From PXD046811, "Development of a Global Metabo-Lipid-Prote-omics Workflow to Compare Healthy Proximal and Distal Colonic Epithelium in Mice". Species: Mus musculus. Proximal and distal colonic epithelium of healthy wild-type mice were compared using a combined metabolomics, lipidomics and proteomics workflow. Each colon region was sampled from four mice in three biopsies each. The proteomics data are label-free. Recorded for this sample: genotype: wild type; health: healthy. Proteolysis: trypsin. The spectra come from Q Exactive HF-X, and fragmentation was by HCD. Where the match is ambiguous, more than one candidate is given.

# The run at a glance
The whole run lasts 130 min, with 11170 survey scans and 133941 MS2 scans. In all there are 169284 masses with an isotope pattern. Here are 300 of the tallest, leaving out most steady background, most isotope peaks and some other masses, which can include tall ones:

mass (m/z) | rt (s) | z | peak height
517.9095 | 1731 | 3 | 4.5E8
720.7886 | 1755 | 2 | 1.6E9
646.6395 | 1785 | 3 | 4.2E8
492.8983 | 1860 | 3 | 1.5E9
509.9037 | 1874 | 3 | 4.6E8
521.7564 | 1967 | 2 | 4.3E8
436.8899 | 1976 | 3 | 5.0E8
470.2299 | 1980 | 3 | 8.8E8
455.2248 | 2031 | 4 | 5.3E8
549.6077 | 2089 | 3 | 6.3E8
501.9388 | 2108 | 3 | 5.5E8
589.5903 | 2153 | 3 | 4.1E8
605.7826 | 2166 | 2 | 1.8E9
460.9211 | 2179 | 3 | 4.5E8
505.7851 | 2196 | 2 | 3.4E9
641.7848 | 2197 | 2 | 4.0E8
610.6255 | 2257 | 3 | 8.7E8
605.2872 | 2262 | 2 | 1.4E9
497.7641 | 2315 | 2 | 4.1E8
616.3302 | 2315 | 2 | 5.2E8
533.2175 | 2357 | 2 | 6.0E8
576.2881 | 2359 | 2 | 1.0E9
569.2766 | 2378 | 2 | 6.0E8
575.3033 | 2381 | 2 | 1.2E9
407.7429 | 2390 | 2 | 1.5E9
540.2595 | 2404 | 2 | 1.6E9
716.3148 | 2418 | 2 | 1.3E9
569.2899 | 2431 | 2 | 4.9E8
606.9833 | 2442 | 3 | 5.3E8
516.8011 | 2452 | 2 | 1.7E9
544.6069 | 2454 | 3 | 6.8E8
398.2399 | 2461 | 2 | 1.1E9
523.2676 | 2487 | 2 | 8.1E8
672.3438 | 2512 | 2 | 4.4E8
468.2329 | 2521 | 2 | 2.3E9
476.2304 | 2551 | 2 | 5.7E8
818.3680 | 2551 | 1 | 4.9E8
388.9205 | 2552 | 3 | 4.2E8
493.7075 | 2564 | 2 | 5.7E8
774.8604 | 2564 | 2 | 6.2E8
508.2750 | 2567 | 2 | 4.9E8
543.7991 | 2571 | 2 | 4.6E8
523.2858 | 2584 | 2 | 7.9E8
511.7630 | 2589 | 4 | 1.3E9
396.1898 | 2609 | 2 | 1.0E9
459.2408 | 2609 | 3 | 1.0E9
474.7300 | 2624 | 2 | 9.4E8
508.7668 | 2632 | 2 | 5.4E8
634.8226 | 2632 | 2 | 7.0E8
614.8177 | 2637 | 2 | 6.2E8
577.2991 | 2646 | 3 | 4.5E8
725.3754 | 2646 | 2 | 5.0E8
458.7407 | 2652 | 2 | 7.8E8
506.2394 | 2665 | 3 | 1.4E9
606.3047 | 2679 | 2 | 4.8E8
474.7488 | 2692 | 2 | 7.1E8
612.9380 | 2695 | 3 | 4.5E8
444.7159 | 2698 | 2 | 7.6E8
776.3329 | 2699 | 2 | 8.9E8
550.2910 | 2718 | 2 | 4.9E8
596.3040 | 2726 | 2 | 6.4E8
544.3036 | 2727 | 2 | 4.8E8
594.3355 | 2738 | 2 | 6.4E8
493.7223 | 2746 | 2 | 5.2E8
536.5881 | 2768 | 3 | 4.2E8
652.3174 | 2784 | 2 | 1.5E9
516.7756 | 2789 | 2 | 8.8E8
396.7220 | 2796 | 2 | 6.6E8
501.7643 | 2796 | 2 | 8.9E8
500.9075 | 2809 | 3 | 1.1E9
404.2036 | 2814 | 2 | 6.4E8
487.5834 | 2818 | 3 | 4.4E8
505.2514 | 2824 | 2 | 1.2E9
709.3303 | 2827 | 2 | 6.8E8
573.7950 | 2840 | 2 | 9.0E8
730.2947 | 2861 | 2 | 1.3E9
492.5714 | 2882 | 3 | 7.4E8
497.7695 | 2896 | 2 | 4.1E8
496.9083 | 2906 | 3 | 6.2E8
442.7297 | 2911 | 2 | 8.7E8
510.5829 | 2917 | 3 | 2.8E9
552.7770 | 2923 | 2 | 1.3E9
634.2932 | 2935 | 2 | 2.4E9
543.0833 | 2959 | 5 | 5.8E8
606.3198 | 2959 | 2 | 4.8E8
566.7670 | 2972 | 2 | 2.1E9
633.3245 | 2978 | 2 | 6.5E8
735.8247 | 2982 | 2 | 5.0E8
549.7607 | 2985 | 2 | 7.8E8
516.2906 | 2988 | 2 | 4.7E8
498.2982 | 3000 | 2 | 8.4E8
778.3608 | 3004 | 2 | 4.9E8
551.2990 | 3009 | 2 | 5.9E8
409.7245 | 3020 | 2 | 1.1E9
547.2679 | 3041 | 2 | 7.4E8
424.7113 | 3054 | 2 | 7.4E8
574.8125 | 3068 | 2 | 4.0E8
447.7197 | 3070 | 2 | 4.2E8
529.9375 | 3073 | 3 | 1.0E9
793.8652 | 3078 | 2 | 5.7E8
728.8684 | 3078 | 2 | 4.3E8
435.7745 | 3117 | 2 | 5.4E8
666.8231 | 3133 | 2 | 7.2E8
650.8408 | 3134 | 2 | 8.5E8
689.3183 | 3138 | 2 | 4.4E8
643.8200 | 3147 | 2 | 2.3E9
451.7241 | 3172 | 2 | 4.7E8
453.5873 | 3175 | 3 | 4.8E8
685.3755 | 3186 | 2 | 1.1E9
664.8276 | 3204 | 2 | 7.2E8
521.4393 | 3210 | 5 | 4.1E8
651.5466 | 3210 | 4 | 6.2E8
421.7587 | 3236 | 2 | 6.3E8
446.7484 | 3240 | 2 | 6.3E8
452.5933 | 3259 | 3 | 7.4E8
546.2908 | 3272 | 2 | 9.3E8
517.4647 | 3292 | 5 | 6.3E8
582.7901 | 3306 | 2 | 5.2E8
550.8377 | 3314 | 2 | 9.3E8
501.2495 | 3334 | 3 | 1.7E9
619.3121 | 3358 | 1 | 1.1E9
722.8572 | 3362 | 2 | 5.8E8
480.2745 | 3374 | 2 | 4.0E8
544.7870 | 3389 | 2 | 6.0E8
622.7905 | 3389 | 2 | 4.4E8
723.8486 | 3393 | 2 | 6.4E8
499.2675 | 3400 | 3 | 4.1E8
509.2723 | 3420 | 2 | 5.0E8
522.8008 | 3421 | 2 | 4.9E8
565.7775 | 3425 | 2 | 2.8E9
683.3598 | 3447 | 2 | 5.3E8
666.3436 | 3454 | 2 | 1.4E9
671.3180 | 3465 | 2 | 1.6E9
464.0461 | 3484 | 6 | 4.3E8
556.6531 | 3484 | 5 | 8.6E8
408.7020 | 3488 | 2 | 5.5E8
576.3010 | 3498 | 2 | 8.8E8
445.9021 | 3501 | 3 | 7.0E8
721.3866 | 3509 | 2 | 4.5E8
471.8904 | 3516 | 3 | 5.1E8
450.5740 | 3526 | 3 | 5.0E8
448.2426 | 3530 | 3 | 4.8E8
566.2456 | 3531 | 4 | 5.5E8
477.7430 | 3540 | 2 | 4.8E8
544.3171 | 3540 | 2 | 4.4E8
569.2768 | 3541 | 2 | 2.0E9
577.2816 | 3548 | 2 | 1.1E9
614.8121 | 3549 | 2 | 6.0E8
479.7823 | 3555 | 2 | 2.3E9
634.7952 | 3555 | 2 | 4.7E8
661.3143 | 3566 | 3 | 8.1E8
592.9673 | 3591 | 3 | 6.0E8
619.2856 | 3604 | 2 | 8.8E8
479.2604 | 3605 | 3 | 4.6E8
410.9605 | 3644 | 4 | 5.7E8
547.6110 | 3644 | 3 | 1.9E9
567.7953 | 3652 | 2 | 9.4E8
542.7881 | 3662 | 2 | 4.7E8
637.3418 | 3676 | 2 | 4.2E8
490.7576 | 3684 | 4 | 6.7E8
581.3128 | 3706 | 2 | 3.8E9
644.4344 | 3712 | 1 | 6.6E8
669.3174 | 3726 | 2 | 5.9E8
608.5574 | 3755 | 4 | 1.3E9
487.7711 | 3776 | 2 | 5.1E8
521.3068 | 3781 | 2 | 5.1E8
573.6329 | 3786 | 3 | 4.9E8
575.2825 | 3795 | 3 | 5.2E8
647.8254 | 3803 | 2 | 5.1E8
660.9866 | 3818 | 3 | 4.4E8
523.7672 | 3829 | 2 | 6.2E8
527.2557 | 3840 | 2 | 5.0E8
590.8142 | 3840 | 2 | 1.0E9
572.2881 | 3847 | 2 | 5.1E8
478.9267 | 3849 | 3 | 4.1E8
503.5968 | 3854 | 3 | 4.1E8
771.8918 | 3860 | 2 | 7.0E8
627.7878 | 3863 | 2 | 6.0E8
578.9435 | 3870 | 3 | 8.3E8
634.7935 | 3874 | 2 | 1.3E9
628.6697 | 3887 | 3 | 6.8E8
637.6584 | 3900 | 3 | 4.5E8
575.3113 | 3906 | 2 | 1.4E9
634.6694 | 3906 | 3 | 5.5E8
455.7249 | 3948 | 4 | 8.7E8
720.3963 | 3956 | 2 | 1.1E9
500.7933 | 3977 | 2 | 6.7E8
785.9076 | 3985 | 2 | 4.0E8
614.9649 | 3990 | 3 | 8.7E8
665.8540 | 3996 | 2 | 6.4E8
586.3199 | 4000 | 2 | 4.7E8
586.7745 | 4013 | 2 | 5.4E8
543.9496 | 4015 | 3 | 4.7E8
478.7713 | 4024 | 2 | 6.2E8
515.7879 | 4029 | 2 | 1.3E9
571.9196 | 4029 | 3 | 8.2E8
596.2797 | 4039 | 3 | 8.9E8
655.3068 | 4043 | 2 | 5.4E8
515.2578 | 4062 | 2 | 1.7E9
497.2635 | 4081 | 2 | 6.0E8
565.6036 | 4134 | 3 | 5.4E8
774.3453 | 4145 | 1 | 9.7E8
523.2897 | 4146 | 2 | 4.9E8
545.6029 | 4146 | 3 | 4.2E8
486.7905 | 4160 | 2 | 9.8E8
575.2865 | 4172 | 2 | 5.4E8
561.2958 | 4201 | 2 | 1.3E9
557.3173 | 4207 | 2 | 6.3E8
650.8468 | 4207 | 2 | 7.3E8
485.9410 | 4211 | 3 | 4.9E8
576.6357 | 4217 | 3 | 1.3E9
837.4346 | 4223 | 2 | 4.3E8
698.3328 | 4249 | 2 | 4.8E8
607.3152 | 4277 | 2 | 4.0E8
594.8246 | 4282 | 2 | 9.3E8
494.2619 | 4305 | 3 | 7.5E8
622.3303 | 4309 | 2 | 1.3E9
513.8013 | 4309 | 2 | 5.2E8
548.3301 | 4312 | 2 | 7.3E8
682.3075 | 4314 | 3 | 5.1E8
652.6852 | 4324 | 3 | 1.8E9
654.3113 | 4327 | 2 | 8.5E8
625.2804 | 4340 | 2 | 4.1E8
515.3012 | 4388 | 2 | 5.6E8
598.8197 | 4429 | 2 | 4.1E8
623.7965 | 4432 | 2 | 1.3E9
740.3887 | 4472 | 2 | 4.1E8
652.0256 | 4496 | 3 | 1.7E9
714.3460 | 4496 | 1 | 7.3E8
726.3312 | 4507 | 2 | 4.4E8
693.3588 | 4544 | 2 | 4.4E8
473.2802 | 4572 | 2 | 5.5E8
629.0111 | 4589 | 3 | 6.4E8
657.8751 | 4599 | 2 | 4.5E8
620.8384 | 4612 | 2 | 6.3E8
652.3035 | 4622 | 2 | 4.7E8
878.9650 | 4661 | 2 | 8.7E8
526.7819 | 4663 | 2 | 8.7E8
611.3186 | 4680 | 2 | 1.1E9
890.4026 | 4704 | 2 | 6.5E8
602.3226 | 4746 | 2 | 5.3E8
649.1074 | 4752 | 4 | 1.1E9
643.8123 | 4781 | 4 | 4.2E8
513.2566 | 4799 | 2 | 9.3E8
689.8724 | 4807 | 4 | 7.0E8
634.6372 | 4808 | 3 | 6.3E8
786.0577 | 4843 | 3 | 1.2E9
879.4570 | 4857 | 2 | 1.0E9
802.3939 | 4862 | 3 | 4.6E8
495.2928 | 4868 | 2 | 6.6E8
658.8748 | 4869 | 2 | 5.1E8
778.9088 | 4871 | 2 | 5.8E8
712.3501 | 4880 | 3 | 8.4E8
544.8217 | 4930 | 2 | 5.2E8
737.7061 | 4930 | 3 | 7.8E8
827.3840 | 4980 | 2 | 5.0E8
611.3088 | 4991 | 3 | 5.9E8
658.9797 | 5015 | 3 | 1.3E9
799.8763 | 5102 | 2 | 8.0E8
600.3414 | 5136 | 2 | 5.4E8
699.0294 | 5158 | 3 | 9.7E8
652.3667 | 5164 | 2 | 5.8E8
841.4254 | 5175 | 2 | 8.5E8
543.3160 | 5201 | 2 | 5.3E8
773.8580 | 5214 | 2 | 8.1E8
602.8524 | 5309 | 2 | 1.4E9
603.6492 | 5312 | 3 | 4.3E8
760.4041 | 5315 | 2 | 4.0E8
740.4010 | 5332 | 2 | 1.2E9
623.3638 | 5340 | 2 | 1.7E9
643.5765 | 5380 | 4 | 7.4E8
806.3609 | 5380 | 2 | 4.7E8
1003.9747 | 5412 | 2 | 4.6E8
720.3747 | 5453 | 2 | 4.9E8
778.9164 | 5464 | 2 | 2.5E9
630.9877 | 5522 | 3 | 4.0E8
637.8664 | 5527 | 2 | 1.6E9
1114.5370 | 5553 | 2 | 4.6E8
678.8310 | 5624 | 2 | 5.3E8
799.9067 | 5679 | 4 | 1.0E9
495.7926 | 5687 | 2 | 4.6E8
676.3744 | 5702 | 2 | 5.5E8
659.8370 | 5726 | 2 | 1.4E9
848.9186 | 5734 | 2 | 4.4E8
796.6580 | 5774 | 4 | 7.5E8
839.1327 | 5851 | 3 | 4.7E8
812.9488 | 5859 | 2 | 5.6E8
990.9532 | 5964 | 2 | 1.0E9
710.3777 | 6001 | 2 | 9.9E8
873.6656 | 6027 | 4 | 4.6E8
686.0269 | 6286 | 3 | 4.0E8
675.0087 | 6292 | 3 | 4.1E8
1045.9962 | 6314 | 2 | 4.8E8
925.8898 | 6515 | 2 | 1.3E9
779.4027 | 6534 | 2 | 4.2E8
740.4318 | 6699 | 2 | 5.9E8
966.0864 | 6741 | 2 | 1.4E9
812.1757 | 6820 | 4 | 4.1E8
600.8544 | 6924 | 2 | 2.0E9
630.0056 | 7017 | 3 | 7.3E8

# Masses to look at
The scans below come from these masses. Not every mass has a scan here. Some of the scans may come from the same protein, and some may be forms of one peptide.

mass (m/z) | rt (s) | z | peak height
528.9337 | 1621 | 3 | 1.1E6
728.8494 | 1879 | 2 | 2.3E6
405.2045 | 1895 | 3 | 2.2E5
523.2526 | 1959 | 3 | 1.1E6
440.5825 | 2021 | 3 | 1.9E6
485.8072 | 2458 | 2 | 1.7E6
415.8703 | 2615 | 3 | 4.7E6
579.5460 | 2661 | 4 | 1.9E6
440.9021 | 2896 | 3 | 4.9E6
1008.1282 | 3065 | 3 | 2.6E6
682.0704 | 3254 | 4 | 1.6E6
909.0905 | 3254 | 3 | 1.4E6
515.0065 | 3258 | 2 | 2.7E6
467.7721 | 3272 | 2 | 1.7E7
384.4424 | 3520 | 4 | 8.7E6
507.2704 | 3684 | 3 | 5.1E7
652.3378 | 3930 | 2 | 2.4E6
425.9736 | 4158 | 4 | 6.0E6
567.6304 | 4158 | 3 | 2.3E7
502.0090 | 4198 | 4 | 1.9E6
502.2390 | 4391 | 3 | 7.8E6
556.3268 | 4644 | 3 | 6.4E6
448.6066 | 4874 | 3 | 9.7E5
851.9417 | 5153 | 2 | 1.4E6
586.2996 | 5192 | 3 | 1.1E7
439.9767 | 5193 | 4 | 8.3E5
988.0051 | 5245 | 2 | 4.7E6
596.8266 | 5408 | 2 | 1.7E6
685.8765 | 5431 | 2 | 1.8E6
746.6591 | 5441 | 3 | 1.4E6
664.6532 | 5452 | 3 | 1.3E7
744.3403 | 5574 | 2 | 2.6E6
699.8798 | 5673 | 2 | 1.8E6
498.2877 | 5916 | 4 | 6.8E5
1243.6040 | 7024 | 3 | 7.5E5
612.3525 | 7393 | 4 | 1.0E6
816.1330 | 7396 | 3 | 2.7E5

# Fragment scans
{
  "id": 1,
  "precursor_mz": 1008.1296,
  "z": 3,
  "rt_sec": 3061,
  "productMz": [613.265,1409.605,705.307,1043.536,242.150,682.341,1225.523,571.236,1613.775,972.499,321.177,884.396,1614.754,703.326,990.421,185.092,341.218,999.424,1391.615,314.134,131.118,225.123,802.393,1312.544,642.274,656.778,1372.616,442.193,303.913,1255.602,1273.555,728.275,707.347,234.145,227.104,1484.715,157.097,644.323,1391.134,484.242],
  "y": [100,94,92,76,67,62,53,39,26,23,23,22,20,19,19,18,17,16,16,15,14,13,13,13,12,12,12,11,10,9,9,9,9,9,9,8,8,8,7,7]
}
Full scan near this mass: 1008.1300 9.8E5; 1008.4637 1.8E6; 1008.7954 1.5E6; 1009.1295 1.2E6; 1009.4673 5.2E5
Ions assigned:
234.145	y2
321.177	y3
484.242	y4
682.341	y6
884.396	y8
999.424	y9
1225.523	y11
613.265	y11++
1312.544	y12
656.778	y12++
1409.605	y13
705.307	y13++
990.421	y19++
242.150	b2
341.218	b3
644.323	b6
972.499	b9
1043.536	b10
707.347	b14++
1484.715	b15
1613.775	b16
225.123	b2-NH3
157.097	int. PS-CO
185.092	int. PS
227.104	int. EP
314.134	int. PDT
442.193	int. PDTGA
571.236	int. PDTGAE
Proposed peptides:
- IQVSSEKEAAPDTGAEPSPEDSDPTYSSK	very strong
Source protein: Cell cycle and apoptosis regulator protein 2 (Ccar2, Q8VDP4)

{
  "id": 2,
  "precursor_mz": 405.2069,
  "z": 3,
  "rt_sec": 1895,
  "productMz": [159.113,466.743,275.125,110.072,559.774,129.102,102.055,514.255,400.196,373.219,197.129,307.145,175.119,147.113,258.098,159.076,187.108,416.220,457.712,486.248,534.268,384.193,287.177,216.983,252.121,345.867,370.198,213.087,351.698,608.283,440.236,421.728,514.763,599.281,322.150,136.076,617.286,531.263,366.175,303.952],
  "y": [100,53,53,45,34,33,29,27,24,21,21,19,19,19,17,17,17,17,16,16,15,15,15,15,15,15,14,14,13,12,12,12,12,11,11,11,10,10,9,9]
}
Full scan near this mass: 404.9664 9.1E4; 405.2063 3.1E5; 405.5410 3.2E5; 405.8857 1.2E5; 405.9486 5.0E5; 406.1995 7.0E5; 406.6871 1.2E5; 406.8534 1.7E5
Ions assigned:
147.113	y1
307.145	y2
534.268	y5
400.196	y7++
457.712	y8++
514.255	y9++
187.108	b2
129.102	y1-H2O
159.113	a2
366.175	int. IDH
110.072	imm H
Proposed peptides:
- SVIDHQGAVC(cam)K	very strong
Source protein: DNA polymerase delta catalytic subunit (Pold1, P52431)

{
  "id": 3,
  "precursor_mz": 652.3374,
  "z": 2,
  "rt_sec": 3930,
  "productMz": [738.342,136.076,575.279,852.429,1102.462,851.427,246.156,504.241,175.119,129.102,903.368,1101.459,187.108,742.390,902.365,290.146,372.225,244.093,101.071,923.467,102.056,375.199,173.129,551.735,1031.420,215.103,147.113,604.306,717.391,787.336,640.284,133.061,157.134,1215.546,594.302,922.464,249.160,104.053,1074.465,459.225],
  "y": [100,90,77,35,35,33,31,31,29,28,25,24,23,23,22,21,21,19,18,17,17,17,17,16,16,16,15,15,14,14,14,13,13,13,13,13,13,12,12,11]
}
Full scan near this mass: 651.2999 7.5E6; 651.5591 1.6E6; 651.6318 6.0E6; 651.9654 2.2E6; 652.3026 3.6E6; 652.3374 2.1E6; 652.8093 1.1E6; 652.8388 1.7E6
Ions assigned:
175.119	y1
290.146	y2
604.306	y5
717.391	y6
459.225	b4
101.071	imm Q
136.076	imm Y
Proposed peptides:
- (pyro)-QAYIQLAKDDR	very strong
Source protein: Transcription factor A, mitochondrial (Tfam, P40630)
Probably mixed in: EDRWAEDQALYAEEAR, charge 3, m/z 651.30; its peaks: y2 246.156, y3 375.199, y4 504.241, y5 575.279, y6 738.342, b6 787.336, y7 851.427, b7 902.365, y8 922.464, b9 1101.459

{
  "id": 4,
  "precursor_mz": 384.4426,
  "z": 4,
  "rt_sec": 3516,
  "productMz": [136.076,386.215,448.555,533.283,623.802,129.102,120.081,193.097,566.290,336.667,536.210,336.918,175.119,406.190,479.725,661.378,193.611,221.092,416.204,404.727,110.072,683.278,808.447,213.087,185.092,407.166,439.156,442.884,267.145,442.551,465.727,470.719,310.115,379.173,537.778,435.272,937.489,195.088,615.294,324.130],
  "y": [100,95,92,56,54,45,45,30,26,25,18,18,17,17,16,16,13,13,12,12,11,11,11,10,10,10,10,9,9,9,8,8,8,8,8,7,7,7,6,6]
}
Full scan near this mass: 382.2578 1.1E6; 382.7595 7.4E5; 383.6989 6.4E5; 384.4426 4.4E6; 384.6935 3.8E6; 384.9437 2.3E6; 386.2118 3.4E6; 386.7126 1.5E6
Ions assigned:
175.119	y1
470.719	y7++
623.802	b11++
416.204	b11+++
615.294	b11-NH3++
110.072	imm H
136.076	imm Y
Proposed peptides:
- TVHTGVKAYEC(cam)NR	strong
Source protein: Zinc finger protein 69 (Zfp69, A2A761)

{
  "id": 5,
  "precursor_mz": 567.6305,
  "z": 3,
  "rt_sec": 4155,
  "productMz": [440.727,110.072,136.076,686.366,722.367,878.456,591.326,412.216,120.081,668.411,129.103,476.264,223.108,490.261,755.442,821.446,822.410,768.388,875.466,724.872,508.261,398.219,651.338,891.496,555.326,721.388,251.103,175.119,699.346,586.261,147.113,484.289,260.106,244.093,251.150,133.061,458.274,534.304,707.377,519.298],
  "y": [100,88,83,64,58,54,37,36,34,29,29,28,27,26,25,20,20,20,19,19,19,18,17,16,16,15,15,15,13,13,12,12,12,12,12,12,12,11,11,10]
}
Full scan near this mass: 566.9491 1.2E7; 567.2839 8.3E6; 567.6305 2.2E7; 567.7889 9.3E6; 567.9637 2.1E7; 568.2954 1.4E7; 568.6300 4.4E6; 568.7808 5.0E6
Ions assigned:
175.119	y1
534.304	y4
591.326	y5
722.367	y6
878.456	y8
508.261	y9++
484.289	b4
555.326	b5
686.366	b6
412.216	b7++
440.727	b8++
490.261	b9++
110.072	imm H
136.076	imm Y
Proposed peptides:
- IRVDAMHGVMGPYVR	very strong
Source protein: Phosphoglucomutase-like protein 5 (Pgm5, Q8BZF8)

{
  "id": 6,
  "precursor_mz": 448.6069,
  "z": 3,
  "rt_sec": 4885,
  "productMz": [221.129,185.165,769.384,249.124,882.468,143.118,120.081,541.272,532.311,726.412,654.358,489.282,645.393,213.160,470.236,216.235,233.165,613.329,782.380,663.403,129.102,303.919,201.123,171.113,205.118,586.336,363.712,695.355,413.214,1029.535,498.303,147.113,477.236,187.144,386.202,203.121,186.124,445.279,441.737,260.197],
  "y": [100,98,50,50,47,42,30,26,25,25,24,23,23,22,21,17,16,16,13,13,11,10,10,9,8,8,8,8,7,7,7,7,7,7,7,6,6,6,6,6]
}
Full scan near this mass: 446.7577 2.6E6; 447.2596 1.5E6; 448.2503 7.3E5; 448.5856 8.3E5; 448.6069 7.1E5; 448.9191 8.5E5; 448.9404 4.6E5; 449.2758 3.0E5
Ions assigned:
147.113	y1
260.197	y2
445.279	y4
532.311	y5
645.393	y6
489.282	b4
586.336	b5
129.102	y1-H2O
186.124	a2
120.081	imm F
Proposed peptides:
- NVKFPILSANIK	very strong
Source protein: 5'-nucleotidase (Nt5e, Q61503)
Probably mixed in: VITFIDLAGHEK, charge 3, m/z 448.25; its peaks: b2 213.160, y3 413.214, y4 470.236, y5 541.272, y6 654.358, y7 769.384, y8 882.468, y9 1029.535

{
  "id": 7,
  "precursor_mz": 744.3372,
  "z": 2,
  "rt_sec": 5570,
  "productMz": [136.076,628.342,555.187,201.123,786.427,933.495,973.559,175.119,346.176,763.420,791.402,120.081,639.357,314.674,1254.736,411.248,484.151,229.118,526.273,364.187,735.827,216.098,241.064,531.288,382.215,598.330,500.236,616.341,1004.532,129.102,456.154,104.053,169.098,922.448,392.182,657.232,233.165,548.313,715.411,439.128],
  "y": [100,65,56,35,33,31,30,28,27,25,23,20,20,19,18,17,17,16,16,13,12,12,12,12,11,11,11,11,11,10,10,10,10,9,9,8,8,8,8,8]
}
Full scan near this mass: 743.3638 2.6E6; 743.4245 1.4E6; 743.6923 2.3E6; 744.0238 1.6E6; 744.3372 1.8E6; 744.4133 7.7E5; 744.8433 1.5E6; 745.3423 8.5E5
Ions assigned:
175.119	y1
411.248	y3
526.273	y4
639.357	y5
786.427	y6
933.495	y7
1004.532	y8
241.064	b2
484.151	b4
555.187	b5
456.154	a4
735.827	prec-NH3++
120.081	imm F
Proposed peptides:
- C(pyrocam)PENAFFLDHVR	moderate
Source protein: Unconventional myosin-Ic (Myo1c, Q9WTI7), if the peptide is right

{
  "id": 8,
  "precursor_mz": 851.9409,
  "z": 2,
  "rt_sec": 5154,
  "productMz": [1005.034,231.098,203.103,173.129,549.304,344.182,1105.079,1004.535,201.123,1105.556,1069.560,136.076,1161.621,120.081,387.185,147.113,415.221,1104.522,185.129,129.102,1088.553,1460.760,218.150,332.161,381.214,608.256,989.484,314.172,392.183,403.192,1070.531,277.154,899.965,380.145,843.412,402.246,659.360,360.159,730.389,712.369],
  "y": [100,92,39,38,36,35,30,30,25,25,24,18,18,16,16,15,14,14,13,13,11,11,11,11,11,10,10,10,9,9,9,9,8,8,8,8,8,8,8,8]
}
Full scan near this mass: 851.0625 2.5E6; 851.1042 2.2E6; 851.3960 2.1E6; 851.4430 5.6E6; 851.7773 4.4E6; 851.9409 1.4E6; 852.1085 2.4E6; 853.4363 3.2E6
Ions assigned:
402.246	y4
730.389	y8
989.484	y10
1088.553	y11
Proposed peptides:
- TATEIVVQMAAAN(deam)GIGR	moderate
Source protein: Phosphoglucomutase-like protein 5 (Pgm5, Q8BZF8), if the peptide is right

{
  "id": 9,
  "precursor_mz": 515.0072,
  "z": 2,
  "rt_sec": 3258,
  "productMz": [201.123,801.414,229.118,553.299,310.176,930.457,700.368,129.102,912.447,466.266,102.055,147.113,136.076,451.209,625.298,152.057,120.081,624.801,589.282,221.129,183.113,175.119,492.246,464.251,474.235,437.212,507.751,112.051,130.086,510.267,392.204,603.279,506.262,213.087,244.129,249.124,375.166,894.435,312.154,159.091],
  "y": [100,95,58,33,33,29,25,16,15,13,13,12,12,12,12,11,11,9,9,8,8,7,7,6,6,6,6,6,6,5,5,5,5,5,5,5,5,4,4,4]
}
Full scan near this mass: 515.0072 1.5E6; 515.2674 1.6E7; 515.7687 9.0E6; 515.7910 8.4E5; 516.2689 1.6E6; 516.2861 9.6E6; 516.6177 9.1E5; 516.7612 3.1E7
Ions assigned: nothing assigned
Proposed peptides: unknown
A peptide near this m/z would explain some peaks: VETFSGVYK, charge 2, m/z 515.27; its peaks: y1 147.113, b2 229.118, y2 310.176, y4 466.266, y5 553.299, y6 700.368, y7 801.414, y8 930.457

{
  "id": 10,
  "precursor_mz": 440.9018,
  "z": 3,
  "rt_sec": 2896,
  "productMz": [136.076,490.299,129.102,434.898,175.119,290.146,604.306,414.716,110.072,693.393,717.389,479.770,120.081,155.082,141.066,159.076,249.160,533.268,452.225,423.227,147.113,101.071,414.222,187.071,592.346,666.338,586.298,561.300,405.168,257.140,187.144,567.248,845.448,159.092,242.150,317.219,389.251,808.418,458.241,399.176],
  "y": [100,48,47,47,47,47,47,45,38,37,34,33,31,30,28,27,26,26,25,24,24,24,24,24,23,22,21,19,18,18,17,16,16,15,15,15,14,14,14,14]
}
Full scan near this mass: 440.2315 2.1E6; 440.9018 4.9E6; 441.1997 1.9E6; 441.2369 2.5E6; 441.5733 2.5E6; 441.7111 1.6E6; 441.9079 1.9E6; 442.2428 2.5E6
Ions assigned:
175.119	y1
290.146	y2
405.168	y3
533.268	y4
845.448	y7
423.227	y7++
479.770	y8++
561.300	y9++
604.306	b5
717.389	b6
414.222	y7-H2O++
414.716	y7-NH3++
458.241	b4-H2O
586.298	b5-H2O
101.071	a1
434.898	prec-H2O+++
242.150	int. IQ
136.076	imm Y
Proposed peptides:
- QAYIQLAKDDR	very strong
Source protein: Transcription factor A, mitochondrial (Tfam, P40630)
Probably mixed in: ADTFQGLK, charge 2, m/z 440.23; its peaks: y1 147.113, b2 187.071, y3 317.219, y5 592.346, y6 693.393, y7 808.418

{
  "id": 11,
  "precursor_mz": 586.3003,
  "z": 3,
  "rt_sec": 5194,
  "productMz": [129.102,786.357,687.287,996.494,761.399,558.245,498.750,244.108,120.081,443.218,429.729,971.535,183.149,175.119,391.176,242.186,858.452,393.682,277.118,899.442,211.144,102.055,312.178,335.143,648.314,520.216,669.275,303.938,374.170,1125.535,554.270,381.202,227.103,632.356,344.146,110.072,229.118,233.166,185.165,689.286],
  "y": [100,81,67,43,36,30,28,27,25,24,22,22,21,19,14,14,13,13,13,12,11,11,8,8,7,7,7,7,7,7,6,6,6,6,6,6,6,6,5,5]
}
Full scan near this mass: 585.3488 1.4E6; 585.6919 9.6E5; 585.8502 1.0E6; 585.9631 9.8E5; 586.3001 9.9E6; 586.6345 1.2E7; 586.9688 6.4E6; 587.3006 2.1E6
Ions assigned:
175.119	y1
312.178	y2
443.218	y3
558.245	y4
687.287	y5
344.146	y5++
786.357	y6
393.682	y6++
899.442	y7
996.494	y8
498.750	y8++
1125.535	y9
242.186	b2
632.356	b5
761.399	b6
381.202	b6++
858.452	b7
429.729	b7++
971.535	b8
669.275	y5-H2O
335.143	y5-H2O++
554.270	y9-H2O++
183.149	int. PI-CO
211.144	int. PI
227.103	int. EP
229.118	int. VE
244.108	int. GW
277.118	int. FE
374.170	int. FEP
391.176	int. GWF
520.216	int. GWFE
102.055	imm E
110.072	imm H
120.081	imm F
Proposed peptides:
- LKGWFEPIVEDMHR	very strong
Source protein: Apolipoprotein E (Apoe, P08226)

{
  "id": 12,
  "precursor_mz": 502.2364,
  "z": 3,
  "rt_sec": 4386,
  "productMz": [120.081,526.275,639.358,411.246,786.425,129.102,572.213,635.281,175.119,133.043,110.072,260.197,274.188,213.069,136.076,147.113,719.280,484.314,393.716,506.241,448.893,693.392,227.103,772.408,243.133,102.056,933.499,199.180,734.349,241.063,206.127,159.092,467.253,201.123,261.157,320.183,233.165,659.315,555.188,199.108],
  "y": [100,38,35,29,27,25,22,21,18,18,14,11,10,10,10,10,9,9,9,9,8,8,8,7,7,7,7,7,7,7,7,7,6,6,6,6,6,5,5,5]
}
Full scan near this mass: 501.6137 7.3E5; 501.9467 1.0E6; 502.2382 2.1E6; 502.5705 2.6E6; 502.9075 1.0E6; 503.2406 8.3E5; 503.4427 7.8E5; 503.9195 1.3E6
Ions assigned:
175.119	y1
274.188	y2
411.246	y3
206.127	y3++
526.275	y4
639.358	y5
320.183	y5++
786.425	y6
393.716	y6++
933.499	y7
467.253	y7++
448.893	y11+++
572.213	b5
719.280	b6
555.188	b5-NH3
133.043	a1
199.108	int. PE-CO
227.103	int. PE
102.056	imm E
110.072	imm H
120.081	imm F
Proposed peptides:
- C(cam)PENAFFLDHVR	very strong
Source protein: Unconventional myosin-Ic (Myo1c, Q9WTI7)

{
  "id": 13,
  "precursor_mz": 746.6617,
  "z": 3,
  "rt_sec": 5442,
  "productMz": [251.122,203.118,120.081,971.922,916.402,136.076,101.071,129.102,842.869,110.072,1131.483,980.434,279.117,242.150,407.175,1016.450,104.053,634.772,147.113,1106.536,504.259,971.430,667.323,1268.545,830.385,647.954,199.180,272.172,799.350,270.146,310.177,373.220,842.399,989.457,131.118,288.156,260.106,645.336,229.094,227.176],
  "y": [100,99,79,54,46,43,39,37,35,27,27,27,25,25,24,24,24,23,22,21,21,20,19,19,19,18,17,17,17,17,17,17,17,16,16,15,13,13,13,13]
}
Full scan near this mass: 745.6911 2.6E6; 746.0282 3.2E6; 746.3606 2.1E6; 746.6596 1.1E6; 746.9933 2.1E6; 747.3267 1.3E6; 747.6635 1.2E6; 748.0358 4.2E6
Ions assigned:
272.172	y2
373.220	y3
504.259	y4
667.323	y5
830.385	y6
1016.450	y8
1131.483	y9
1268.545	y10
634.772	y10++
799.350	y13++
842.869	y14++
916.402	y15++
980.434	y16++
279.117	b2
407.175	b3
971.430	y16-H2O++
971.922	y16-NH3++
251.122	a2
260.106	int. MQ
270.146	int. SSL-H2O
288.156	int. SSL
101.071	imm Q
104.053	imm M
110.072	imm H
120.081	imm F
136.076	imm Y
Proposed peptides:
- FMQFSSLEHDGEYYMTPR	very strong
Source protein: Calcium uptake protein 2, mitochondrial (Micu2, Q8CD10)

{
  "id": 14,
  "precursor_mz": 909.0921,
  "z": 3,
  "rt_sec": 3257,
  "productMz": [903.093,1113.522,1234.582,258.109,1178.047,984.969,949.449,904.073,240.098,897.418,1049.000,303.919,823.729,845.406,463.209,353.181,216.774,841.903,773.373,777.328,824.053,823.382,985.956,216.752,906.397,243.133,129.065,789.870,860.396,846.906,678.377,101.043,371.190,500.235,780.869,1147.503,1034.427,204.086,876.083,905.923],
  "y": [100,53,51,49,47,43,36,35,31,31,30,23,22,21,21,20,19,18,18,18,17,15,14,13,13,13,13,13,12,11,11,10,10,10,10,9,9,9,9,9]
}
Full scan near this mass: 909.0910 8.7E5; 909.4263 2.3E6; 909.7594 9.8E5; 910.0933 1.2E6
Ions assigned:
463.209	y3
777.328	y6
1034.427	y8
1147.503	y9
773.373	y12++
841.903	y13++
905.923	y14++
949.449	y15++
984.969	y16++
1049.000	y17++
1113.522	y18++
1178.047	y19++
1234.582	y20++
258.109	b2
371.190	b3
500.235	b4
789.870	b13++
897.418	y14-NH3++
240.098	b2-H2O
353.181	b3-H2O
780.869	b13-H2O++
903.093	prec-H2O+++
243.133	int. LE
Proposed peptides:
- EQLEEQASQHRLELQEAQDQC(cam)R	very strong
Source protein: CAP-Gly domain-containing linker protein 2 (Clip2, Q9Z0H8)

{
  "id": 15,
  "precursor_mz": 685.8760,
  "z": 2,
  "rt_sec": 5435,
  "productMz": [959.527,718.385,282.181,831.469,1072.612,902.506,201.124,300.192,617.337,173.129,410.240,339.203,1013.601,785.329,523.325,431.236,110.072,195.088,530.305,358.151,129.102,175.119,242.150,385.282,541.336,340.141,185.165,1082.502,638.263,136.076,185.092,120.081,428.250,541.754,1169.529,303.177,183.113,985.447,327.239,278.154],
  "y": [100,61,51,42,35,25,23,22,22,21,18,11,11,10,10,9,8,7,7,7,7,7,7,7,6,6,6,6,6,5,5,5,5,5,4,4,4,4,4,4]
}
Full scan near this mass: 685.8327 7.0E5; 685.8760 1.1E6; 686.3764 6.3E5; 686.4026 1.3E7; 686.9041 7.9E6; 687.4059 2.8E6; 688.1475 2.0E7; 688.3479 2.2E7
Ions assigned:
175.119	y1
1013.601	y9
195.088	b2
358.151	b3
340.141	b3-H2O
110.072	imm H
136.076	imm Y
Proposed peptides:
- HGYPIDLLLSSR	strong
Source protein: Flavin-containing monooxygenase 5 (Fmo5, P97872)
Probably mixed in: LSVLGAITSVQQR, charge 2, m/z 686.40; its peaks: b2 201.124, b3 300.192, y2 303.177, y3 431.236, y4 530.305, b6 541.336, y5 617.337, y6 718.385, y7 831.469, y8 902.506, y9 959.527, y10 1072.612

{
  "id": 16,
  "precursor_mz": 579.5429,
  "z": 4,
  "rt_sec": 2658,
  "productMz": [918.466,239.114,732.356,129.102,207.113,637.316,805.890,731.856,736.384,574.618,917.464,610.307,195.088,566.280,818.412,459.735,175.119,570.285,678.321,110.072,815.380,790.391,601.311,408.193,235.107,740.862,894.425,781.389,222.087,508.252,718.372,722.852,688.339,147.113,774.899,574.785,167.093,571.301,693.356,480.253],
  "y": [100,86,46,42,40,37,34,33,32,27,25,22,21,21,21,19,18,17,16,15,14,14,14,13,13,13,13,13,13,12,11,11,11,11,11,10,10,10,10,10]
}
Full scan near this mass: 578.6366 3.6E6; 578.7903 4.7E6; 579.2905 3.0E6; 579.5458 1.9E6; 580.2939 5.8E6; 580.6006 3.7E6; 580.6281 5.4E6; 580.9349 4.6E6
Ions assigned:
147.113	y1
566.280	y6
637.316	y7
736.384	y8
508.252	b5
610.307	b13++
740.862	b16++
790.391	b17++
129.102	y1-H2O
718.372	y8-H2O
601.311	b13-H2O++
688.339	b15-H2O++
731.856	b16-H2O++
732.356	b16-NH3++
781.389	b17-H2O++
480.253	a5
110.072	imm H
Proposed peptides:
- HSSPVGRPSVGSASSSVVASTSGSK	strong
Source protein: CAP-Gly domain-containing linker protein 2 (Clip2, Q9Z0H8)

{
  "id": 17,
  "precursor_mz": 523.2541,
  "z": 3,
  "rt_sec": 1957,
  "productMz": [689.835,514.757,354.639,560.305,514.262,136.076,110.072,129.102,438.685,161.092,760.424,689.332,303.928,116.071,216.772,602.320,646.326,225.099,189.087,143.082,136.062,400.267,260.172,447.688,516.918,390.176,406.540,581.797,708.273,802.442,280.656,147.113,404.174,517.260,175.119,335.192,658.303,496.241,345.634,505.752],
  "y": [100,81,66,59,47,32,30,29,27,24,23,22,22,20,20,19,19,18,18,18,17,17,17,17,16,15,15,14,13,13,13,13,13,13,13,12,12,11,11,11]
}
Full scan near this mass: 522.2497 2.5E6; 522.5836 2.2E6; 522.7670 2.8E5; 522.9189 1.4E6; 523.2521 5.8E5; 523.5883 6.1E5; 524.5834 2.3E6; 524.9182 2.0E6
Ions assigned:
147.113	y1
335.192	y3
560.305	y5
280.656	y5++
760.424	y7
225.099	b2
708.273	b7
354.639	b7++
404.174	b8++
447.688	b9++
129.102	y1-H2O
345.634	b7-H2O++
438.685	b9-H2O++
658.303	b13-H2O++
516.918	prec-H2O+++
110.072	imm H
Proposed peptides:
- HSSHGSDVSLPQTSK picked at isotope +1	very strong
Source protein: A-kinase anchor protein 13 (Akap13, E9Q394)

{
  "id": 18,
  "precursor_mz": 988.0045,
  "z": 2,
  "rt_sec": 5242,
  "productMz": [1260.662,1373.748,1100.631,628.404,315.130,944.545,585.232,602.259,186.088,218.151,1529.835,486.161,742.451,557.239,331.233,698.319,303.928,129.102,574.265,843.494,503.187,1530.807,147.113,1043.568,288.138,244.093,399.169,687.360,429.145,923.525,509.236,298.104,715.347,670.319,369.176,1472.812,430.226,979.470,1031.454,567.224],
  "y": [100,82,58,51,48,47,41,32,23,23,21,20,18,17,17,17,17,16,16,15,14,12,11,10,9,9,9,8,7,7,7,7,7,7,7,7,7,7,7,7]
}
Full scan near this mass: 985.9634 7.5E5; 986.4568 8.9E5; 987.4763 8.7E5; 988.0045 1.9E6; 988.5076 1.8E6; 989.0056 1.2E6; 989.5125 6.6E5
Ions assigned: nothing assigned
Proposed peptides: unknown

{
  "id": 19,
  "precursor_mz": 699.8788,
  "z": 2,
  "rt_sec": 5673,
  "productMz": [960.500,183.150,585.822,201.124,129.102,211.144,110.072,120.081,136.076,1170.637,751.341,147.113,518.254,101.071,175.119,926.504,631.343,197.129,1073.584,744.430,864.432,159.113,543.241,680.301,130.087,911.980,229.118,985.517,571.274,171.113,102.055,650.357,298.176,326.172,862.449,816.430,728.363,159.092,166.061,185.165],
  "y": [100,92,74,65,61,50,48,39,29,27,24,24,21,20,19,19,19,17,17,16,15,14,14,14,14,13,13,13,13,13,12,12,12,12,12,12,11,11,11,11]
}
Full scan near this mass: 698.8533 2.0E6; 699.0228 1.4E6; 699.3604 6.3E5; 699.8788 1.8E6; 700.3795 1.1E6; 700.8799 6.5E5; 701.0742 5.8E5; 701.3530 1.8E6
Ions assigned:
147.113	y1
518.254	y4
631.343	y5
744.430	y6
960.500	y8
1073.584	y9
1170.637	y10
585.822	y10++
229.118	b2
326.172	b3
129.102	y1-H2O
130.087	y1-NH3
201.124	a2
298.176	a3
183.150	int. IP-CO
211.144	int. IP
101.071	imm Q
102.055	imm E
Proposed peptides:
- DIPISELLNQEK	very strong
Source protein: A-kinase anchor protein 13 (Akap13, E9Q394)

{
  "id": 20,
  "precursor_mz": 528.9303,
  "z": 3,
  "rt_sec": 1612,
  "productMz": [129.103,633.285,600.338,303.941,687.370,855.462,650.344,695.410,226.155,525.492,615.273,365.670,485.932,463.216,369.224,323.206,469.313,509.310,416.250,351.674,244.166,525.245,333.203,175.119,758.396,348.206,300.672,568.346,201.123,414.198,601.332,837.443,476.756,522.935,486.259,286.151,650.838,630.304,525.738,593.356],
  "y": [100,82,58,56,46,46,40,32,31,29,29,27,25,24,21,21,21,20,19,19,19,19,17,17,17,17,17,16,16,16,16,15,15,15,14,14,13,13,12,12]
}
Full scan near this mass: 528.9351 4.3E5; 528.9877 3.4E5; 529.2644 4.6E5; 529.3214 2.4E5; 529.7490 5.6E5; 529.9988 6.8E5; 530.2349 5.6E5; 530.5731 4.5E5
Ions assigned:
416.250	y4
600.338	y6
300.672	y6++
687.370	y7
758.396	y8
855.462	y9
476.756	y10++
633.285	b6
365.670	b7++
414.198	b8++
129.103	y1-H2O
201.123	y2-NH3
486.259	y5-NH3
837.443	y9-H2O
615.273	b6-H2O
522.935	prec-H2O+++
Proposed peptides:
- KSQSDSPPASPSPTAK	strong
Source protein: Protein phosphatase 1, regulatory subunit 12B (Ppp1r12b, A0A571BGD8)

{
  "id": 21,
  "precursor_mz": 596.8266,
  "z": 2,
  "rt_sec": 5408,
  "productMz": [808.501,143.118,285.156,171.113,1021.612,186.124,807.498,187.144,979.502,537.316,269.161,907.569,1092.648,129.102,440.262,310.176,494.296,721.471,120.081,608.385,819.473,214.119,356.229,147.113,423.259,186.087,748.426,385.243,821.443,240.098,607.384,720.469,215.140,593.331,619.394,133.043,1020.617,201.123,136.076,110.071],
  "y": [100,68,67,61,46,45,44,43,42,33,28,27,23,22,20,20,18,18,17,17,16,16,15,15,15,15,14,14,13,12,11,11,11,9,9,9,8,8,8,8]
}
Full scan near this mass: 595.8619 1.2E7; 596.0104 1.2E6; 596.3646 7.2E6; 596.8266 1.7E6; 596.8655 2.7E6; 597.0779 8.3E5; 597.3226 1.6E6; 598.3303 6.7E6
Ions assigned: nothing assigned
Proposed peptides: not identified
A peptide near this m/z would explain some peaks: VANVSLLALYK, charge 2, m/z 595.86; its peaks: y1 147.113, b2 171.113, b3 285.156, y2 310.176, y3 423.259, y4 494.296, y5 607.384, y6 720.469, y7 807.498

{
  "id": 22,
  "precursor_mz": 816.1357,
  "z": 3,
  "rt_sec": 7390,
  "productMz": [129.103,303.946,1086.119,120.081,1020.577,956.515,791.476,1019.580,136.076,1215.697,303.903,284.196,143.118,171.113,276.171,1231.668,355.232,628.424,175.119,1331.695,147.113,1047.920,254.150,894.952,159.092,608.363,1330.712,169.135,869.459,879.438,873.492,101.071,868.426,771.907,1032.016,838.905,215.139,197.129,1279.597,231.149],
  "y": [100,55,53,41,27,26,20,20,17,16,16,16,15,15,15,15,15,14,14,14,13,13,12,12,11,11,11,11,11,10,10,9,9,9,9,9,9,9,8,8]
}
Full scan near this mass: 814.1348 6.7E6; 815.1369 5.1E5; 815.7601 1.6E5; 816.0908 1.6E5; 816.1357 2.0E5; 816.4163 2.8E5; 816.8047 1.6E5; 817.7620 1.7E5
Ions assigned:
175.119	y1
628.424	y5
791.476	y6
1019.580	y8
1215.697	y10
608.363	y10++
1330.712	y11
1086.119	y18++
276.171	b2
1231.668	b10
771.907	b13++
120.081	imm F
136.076	imm Y
Proposed peptides:
- FKPFRVEIVDPVDIYLNLLR	strong
Source protein: Phosphoglucomutase-like protein 5 (Pgm5, Q8BZF8)

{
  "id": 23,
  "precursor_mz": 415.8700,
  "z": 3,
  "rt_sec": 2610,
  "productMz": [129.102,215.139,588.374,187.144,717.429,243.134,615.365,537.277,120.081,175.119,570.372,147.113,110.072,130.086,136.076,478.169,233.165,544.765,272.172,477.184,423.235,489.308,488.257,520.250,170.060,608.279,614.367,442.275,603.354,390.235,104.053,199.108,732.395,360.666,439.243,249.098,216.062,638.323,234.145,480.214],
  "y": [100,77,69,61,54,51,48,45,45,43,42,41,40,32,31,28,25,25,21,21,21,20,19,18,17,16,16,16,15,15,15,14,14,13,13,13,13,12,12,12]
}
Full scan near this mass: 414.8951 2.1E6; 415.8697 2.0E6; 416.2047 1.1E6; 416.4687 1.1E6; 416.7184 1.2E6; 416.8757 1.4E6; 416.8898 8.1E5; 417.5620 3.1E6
Ions assigned:
175.119	y1
423.235	y3
537.277	y4
638.323	y5
608.279	b6
520.250	y4-NH3
249.098	b2-NH3
477.184	b5-H2O
478.169	b5-NH3
110.072	imm H
120.081	imm F
Proposed peptides:
- QHGGDLTNTFR	strong
Source protein: Integrin alpha-2 (Itga2, Q62469)

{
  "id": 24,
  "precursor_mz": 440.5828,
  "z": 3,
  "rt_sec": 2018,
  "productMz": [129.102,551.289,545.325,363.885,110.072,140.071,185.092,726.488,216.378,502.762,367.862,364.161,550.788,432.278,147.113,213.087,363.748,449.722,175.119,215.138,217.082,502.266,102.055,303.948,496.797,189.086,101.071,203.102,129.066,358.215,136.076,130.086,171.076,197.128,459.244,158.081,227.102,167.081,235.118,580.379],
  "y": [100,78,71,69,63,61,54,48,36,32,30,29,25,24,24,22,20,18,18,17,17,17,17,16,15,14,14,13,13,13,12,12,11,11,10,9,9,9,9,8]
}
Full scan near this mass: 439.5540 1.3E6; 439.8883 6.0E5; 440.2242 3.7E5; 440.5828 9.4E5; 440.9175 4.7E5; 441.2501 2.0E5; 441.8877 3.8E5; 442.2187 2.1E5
Ions assigned:
147.113	y1
726.488	y6
363.748	y6++
432.278	y7++
496.797	y8++
545.325	y9++
363.885	y9+++
129.102	y1-H2O
130.086	y1-NH3
213.087	b2-H2O
102.055	a1
203.102	a2
364.161	int. PEH
580.379	int. PLKQL
101.071	imm Q
110.072	imm H
Proposed peptides:
- ETPEHPLKQLK	very strong
Source protein: Cell cycle and apoptosis regulator protein 2 (Ccar2, Q8VDP4)

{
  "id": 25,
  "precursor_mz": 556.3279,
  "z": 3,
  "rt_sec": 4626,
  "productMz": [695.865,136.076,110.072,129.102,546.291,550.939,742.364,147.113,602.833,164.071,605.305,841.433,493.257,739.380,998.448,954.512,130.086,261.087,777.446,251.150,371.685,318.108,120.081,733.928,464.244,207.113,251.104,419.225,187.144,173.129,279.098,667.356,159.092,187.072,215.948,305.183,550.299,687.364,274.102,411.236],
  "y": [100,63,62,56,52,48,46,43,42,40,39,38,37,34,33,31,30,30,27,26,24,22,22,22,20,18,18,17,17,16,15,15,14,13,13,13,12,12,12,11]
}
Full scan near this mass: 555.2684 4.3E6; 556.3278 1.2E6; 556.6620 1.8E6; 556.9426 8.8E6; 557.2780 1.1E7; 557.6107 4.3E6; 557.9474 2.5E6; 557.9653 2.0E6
Ions assigned:
147.113	y1
733.928	y13++
777.446	y14++
129.102	y1-H2O
130.086	y1-NH3
173.129	a2
Proposed peptides:
- LSGALC(cam)LQRPPLITK	weak
Source protein: Large ribosomal subunit protein mL46 (Mrpl46, Q9EQI8), if the peptide is right

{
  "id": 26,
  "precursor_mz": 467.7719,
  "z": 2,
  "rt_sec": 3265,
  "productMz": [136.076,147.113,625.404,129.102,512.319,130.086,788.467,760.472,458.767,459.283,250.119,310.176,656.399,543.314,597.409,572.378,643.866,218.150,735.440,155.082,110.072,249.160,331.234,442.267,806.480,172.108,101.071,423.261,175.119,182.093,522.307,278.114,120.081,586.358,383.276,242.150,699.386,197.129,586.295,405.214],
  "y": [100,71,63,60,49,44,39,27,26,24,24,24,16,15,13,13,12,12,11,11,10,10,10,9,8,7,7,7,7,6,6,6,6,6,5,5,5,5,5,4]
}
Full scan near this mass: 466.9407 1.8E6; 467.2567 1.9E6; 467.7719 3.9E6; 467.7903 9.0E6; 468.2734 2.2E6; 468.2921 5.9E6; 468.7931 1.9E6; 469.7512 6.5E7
Ions assigned:
147.113	y1
218.150	y2
331.234	y3
572.378	y5
735.440	y6
806.480	y7
129.102	y1-H2O
130.086	y1-NH3
442.267	y4-NH3
182.093	b2-H2O
586.295	b5-H2O
699.386	b6-H2O
101.071	a1
172.108	a2
458.767	prec-H2O++
242.150	int. IQ
405.214	int. YIQ
136.076	imm Y
Proposed peptides:
- QAYIQLAK	very strong
Source protein: Transcription factor A, mitochondrial (Tfam, P40630)

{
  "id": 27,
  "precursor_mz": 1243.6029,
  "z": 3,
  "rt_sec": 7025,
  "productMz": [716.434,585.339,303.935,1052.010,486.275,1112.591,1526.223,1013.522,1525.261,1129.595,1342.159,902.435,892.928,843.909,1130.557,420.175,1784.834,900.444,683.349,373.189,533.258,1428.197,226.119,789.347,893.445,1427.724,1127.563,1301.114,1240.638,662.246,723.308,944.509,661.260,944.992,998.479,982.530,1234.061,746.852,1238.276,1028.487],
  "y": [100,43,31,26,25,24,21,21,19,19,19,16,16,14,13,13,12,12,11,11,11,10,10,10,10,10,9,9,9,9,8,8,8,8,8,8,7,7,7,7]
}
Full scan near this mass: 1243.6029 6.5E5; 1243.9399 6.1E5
Ions assigned:
1127.563	y10
1240.638	y11
1342.159	y26++
1525.261	y30++
661.260	b7-H2O
662.246	b7-NH3
1028.487	b11-NH3
Proposed peptides:
- TSMGNTSPVGIGGEQEGSSPTATLEVLSDSLLHNVDK picked at isotope +1	weak
- TSMGN(deam)TSPVGIGGEQEGSSPTATLEVLSDSLLHNVDK	very weak
Source protein: A-kinase anchor protein 13 (Akap13, E9Q394), if the peptide is right

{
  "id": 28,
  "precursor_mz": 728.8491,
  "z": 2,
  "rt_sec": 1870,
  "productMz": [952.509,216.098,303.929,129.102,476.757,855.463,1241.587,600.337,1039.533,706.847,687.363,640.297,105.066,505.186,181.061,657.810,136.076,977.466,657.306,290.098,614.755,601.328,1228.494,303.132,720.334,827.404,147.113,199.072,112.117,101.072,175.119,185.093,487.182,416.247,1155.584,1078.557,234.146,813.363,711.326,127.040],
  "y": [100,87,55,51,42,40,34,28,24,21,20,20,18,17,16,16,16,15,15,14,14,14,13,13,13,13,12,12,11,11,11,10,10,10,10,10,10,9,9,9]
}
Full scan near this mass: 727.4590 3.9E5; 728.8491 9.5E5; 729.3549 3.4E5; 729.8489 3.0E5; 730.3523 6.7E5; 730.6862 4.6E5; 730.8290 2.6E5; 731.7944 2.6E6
Relative to scan 20, the neutral mass is about 128.09 Da lighter. Recurring here: that scan's y4, y6, y7, y9 and y10++.
Ions assigned:
147.113	y1
416.247	y4
600.337	y6
687.363	y7
855.463	y9
952.509	y10
476.757	y10++
1039.533	y11
1241.587	y13
216.098	b2
303.132	b3
505.186	b5
129.102	y1-H2O
199.072	b2-NH3
487.182	b5-H2O
720.334	prec-NH3++
185.093	int. SP
290.098	int. SDS
101.072	imm Q
Proposed peptides:
- SQSDSPPASPSPTAK	very strong
Source protein: Protein phosphatase 1, regulatory subunit 12B (Ppp1r12b, A0A571BGD8)

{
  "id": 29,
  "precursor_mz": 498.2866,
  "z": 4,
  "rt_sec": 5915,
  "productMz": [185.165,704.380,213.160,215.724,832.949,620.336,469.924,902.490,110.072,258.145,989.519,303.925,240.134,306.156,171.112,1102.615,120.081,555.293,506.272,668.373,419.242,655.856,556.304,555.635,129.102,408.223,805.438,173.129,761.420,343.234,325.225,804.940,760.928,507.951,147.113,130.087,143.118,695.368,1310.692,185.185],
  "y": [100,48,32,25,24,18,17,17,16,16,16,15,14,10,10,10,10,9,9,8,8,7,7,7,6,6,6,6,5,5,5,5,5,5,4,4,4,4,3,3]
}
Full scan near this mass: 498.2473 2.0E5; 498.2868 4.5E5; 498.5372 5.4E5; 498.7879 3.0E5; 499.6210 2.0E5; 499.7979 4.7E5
Ions assigned:
147.113	y1
408.223	y4
555.293	y5
668.373	y6
805.438	y7
902.490	y8
989.519	y9
1102.615	y10
620.336	y11++
1310.692	y12
655.856	y12++
704.380	y13++
469.924	y13+++
760.928	y14++
832.949	y16++
555.635	y16+++
213.160	b2
129.102	y1-H2O
130.087	y1-NH3
185.165	a2
143.118	int. IG-CO
171.112	int. IG
240.134	int. IGS-H2O
258.145	int. IGS
306.156	int. PAH
419.242	int. LPAH
506.272	int. PAHLS
110.072	imm H
120.081	imm F
Proposed peptides:
- LVIGSLPAHLSPHLFGGFK	very strong
Source protein: E3 ubiquitin-protein ligase ZNRF2 (Znrf2, Q71FD5)

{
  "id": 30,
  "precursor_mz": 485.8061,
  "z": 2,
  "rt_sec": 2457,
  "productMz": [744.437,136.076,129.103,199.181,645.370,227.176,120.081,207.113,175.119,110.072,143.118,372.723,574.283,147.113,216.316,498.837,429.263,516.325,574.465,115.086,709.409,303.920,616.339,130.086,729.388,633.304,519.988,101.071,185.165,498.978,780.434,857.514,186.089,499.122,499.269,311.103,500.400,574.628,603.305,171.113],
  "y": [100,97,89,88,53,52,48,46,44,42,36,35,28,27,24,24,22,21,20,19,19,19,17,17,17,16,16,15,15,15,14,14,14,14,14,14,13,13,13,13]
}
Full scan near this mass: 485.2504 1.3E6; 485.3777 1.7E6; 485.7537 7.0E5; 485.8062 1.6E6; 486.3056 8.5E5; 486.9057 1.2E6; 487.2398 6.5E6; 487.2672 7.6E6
Ions assigned:
147.113	y1
516.325	y4
645.370	y5
744.437	y6
372.723	y6++
857.514	y7
429.263	y7++
227.176	b2
129.103	y1-H2O
130.086	y1-NH3
199.181	a2
Proposed peptides:
- LLVENVRK	very strong
Source protein: CAP-Gly domain-containing linker protein 2 (Clip2, Q9Z0H8)

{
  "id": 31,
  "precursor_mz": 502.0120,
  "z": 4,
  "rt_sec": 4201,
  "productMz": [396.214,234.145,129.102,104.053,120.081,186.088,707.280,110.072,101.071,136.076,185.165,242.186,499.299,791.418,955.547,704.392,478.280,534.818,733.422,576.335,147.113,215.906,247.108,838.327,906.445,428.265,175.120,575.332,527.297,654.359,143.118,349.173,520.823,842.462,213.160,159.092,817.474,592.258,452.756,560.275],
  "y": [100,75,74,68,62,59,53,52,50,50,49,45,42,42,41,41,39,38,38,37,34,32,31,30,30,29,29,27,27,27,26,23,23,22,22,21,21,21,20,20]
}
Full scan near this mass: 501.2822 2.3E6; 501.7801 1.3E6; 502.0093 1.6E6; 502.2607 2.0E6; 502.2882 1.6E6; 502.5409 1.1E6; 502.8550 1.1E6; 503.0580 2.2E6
Ions assigned:
147.113	y1
234.145	y2
242.186	b2
842.462	b7
955.547	b8
478.280	b8++
534.818	b9++
129.102	y1-H2O
101.071	imm Q
104.053	imm M
Proposed peptides:
- IKKLEDDILVMDDQNSK picked at isotope +1	strong
Source protein: Myosin-11 (Myh11, O08638)

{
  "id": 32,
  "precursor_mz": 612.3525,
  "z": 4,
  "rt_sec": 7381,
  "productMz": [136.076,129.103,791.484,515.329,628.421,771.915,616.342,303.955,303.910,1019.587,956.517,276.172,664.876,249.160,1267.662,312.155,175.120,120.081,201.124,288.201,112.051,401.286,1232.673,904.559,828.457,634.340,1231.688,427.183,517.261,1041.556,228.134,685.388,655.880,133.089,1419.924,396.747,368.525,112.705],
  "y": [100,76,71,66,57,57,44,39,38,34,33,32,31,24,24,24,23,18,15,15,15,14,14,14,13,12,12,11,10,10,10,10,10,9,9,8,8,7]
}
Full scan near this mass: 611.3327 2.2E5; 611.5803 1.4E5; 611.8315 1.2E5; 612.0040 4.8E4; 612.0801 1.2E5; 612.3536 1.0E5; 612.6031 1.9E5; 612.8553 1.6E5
The same neutral mass as scan 22, in a different charge state and at about the same time. The peaks in common include scan 22's b2, b10, b13++, y1, y5, y6 and y8.
Ions assigned:
175.120	y1
288.201	y2
401.286	y3
515.329	y4
628.421	y5
791.484	y6
904.559	y7
1019.587	y8
276.172	b2
1231.688	b10
616.342	b10++
664.876	b11++
771.915	b13++
828.457	b14++
228.134	int. LN
312.155	int. VDP
427.183	int. DPVD
120.081	imm F
136.076	imm Y
Proposed peptides:
- FKPFRVEIVDPVDIYLNLLR	very strong
Source protein: Phosphoglucomutase-like protein 5 (Pgm5, Q8BZF8)

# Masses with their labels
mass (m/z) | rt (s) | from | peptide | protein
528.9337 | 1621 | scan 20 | KSQSDSPPASPSPTAK | Ppp1r12b
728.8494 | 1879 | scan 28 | SQSDSPPASPSPTAK | Ppp1r12b
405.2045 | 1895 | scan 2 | SVIDHQGAVC(cam)K | Pold1
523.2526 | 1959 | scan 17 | HSSHGSDVSLPQTSK picked at isotope +1 | Akap13
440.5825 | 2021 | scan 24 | ETPEHPLKQLK | Ccar2
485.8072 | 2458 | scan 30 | LLVENVRK | Clip2
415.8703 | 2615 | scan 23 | QHGGDLTNTFR | Itga2
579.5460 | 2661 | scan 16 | HSSPVGRPSVGSASSSVVASTSGSK | Clip2
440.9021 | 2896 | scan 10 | QAYIQLAKDDR | Tfam
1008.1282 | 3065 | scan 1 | IQVSSEKEAAPDTGAEPSPEDSDPTYSSK | Ccar2
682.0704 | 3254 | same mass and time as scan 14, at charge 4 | EQLEEQASQHRLELQEAQDQC(cam)R | Clip2
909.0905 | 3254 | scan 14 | EQLEEQASQHRLELQEAQDQC(cam)R | Clip2
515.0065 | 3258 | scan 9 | unknown | -
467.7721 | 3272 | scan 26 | QAYIQLAK | Tfam
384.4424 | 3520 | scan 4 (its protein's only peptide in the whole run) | TVHTGVKAYEC(cam)NR | Zfp69 (rests on one peptide)
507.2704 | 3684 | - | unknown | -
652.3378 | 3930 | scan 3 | (pyro)-QAYIQLAKDDR | Tfam
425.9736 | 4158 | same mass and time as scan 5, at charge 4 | IRVDAMHGVMGPYVR | Pgm5
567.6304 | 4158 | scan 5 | IRVDAMHGVMGPYVR | Pgm5
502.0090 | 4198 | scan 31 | IKKLEDDILVMDDQNSK picked at isotope +1 | Myh11
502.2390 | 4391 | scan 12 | C(cam)PENAFFLDHVR | Myo1c
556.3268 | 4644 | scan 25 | LSGALC(cam)LQRPPLITK (uncertain) | Mrpl46, if the peptide is right
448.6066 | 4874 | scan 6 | NVKFPILSANIK | Nt5e
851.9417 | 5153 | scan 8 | TATEIVVQMAAAN(deam)GIGR (uncertain) | Pgm5, if the peptide is right
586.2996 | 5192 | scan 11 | LKGWFEPIVEDMHR | Apoe
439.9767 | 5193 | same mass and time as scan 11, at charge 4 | LKGWFEPIVEDMHR | Apoe
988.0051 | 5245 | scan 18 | unknown | -
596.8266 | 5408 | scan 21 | unknown | -
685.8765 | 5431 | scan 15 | HGYPIDLLLSSR | Fmo5
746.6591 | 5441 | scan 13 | FMQFSSLEHDGEYYMTPR | Micu2
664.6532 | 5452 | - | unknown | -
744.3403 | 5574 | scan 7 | C(pyrocam)PENAFFLDHVR (uncertain) | Myo1c, if the peptide is right
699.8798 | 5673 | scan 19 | DIPISELLNQEK | Akap13
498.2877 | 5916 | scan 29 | LVIGSLPAHLSPHLFGGFK | Znrf2
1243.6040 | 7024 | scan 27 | TSMGNTSPVGIGGEQEGSSPTATLEVLSDSLLHNVDK picked at isotope +1 (only a guess) | Akap13, if the peptide is right
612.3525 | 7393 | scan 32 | FKPFRVEIVDPVDIYLNLLR | Pgm5
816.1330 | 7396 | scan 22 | FKPFRVEIVDPVDIYLNLLR | Pgm5

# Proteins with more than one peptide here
- Scans 1 and 24: 2 peptides of Cell cycle and apoptosis regulator protein 2 (Ccar2, Q8VDP4). These scans cover residues 281-309 and 337-347 of its 922 residues.
- Scans 3, 10 and 26: 2 peptides of Transcription factor A, mitochondrial (Tfam, P40630). These scans cover residues 197-207 of its 243 residues.
- Scans 5, 22 and 32: 2 peptides of Phosphoglucomutase-like protein 5 (Pgm5, Q8BZF8). These scans cover residues 186-205 and 225-239 of its 567 residues. Scan 8 may belong here too.
- Scans 14, 16 and 30: 3 peptides of CAP-Gly domain-containing linker protein 2 (Clip2, Q9Z0H8). These scans cover residues 16-40, 420-427 and 706-727 of its 1047 residues.
- Scans 17 and 19: 2 peptides of A-kinase anchor protein 13 (Akap13, E9Q394). These scans cover residues 1094-1105 and 1450-1464 of its 2776 residues. Scan 27 may belong here too.
- Scans 20 and 28: 2 peptides of Protein phosphatase 1, regulatory subunit 12B (Ppp1r12b, A0A571BGD8). These scans cover residues 16-31 of its 186 residues.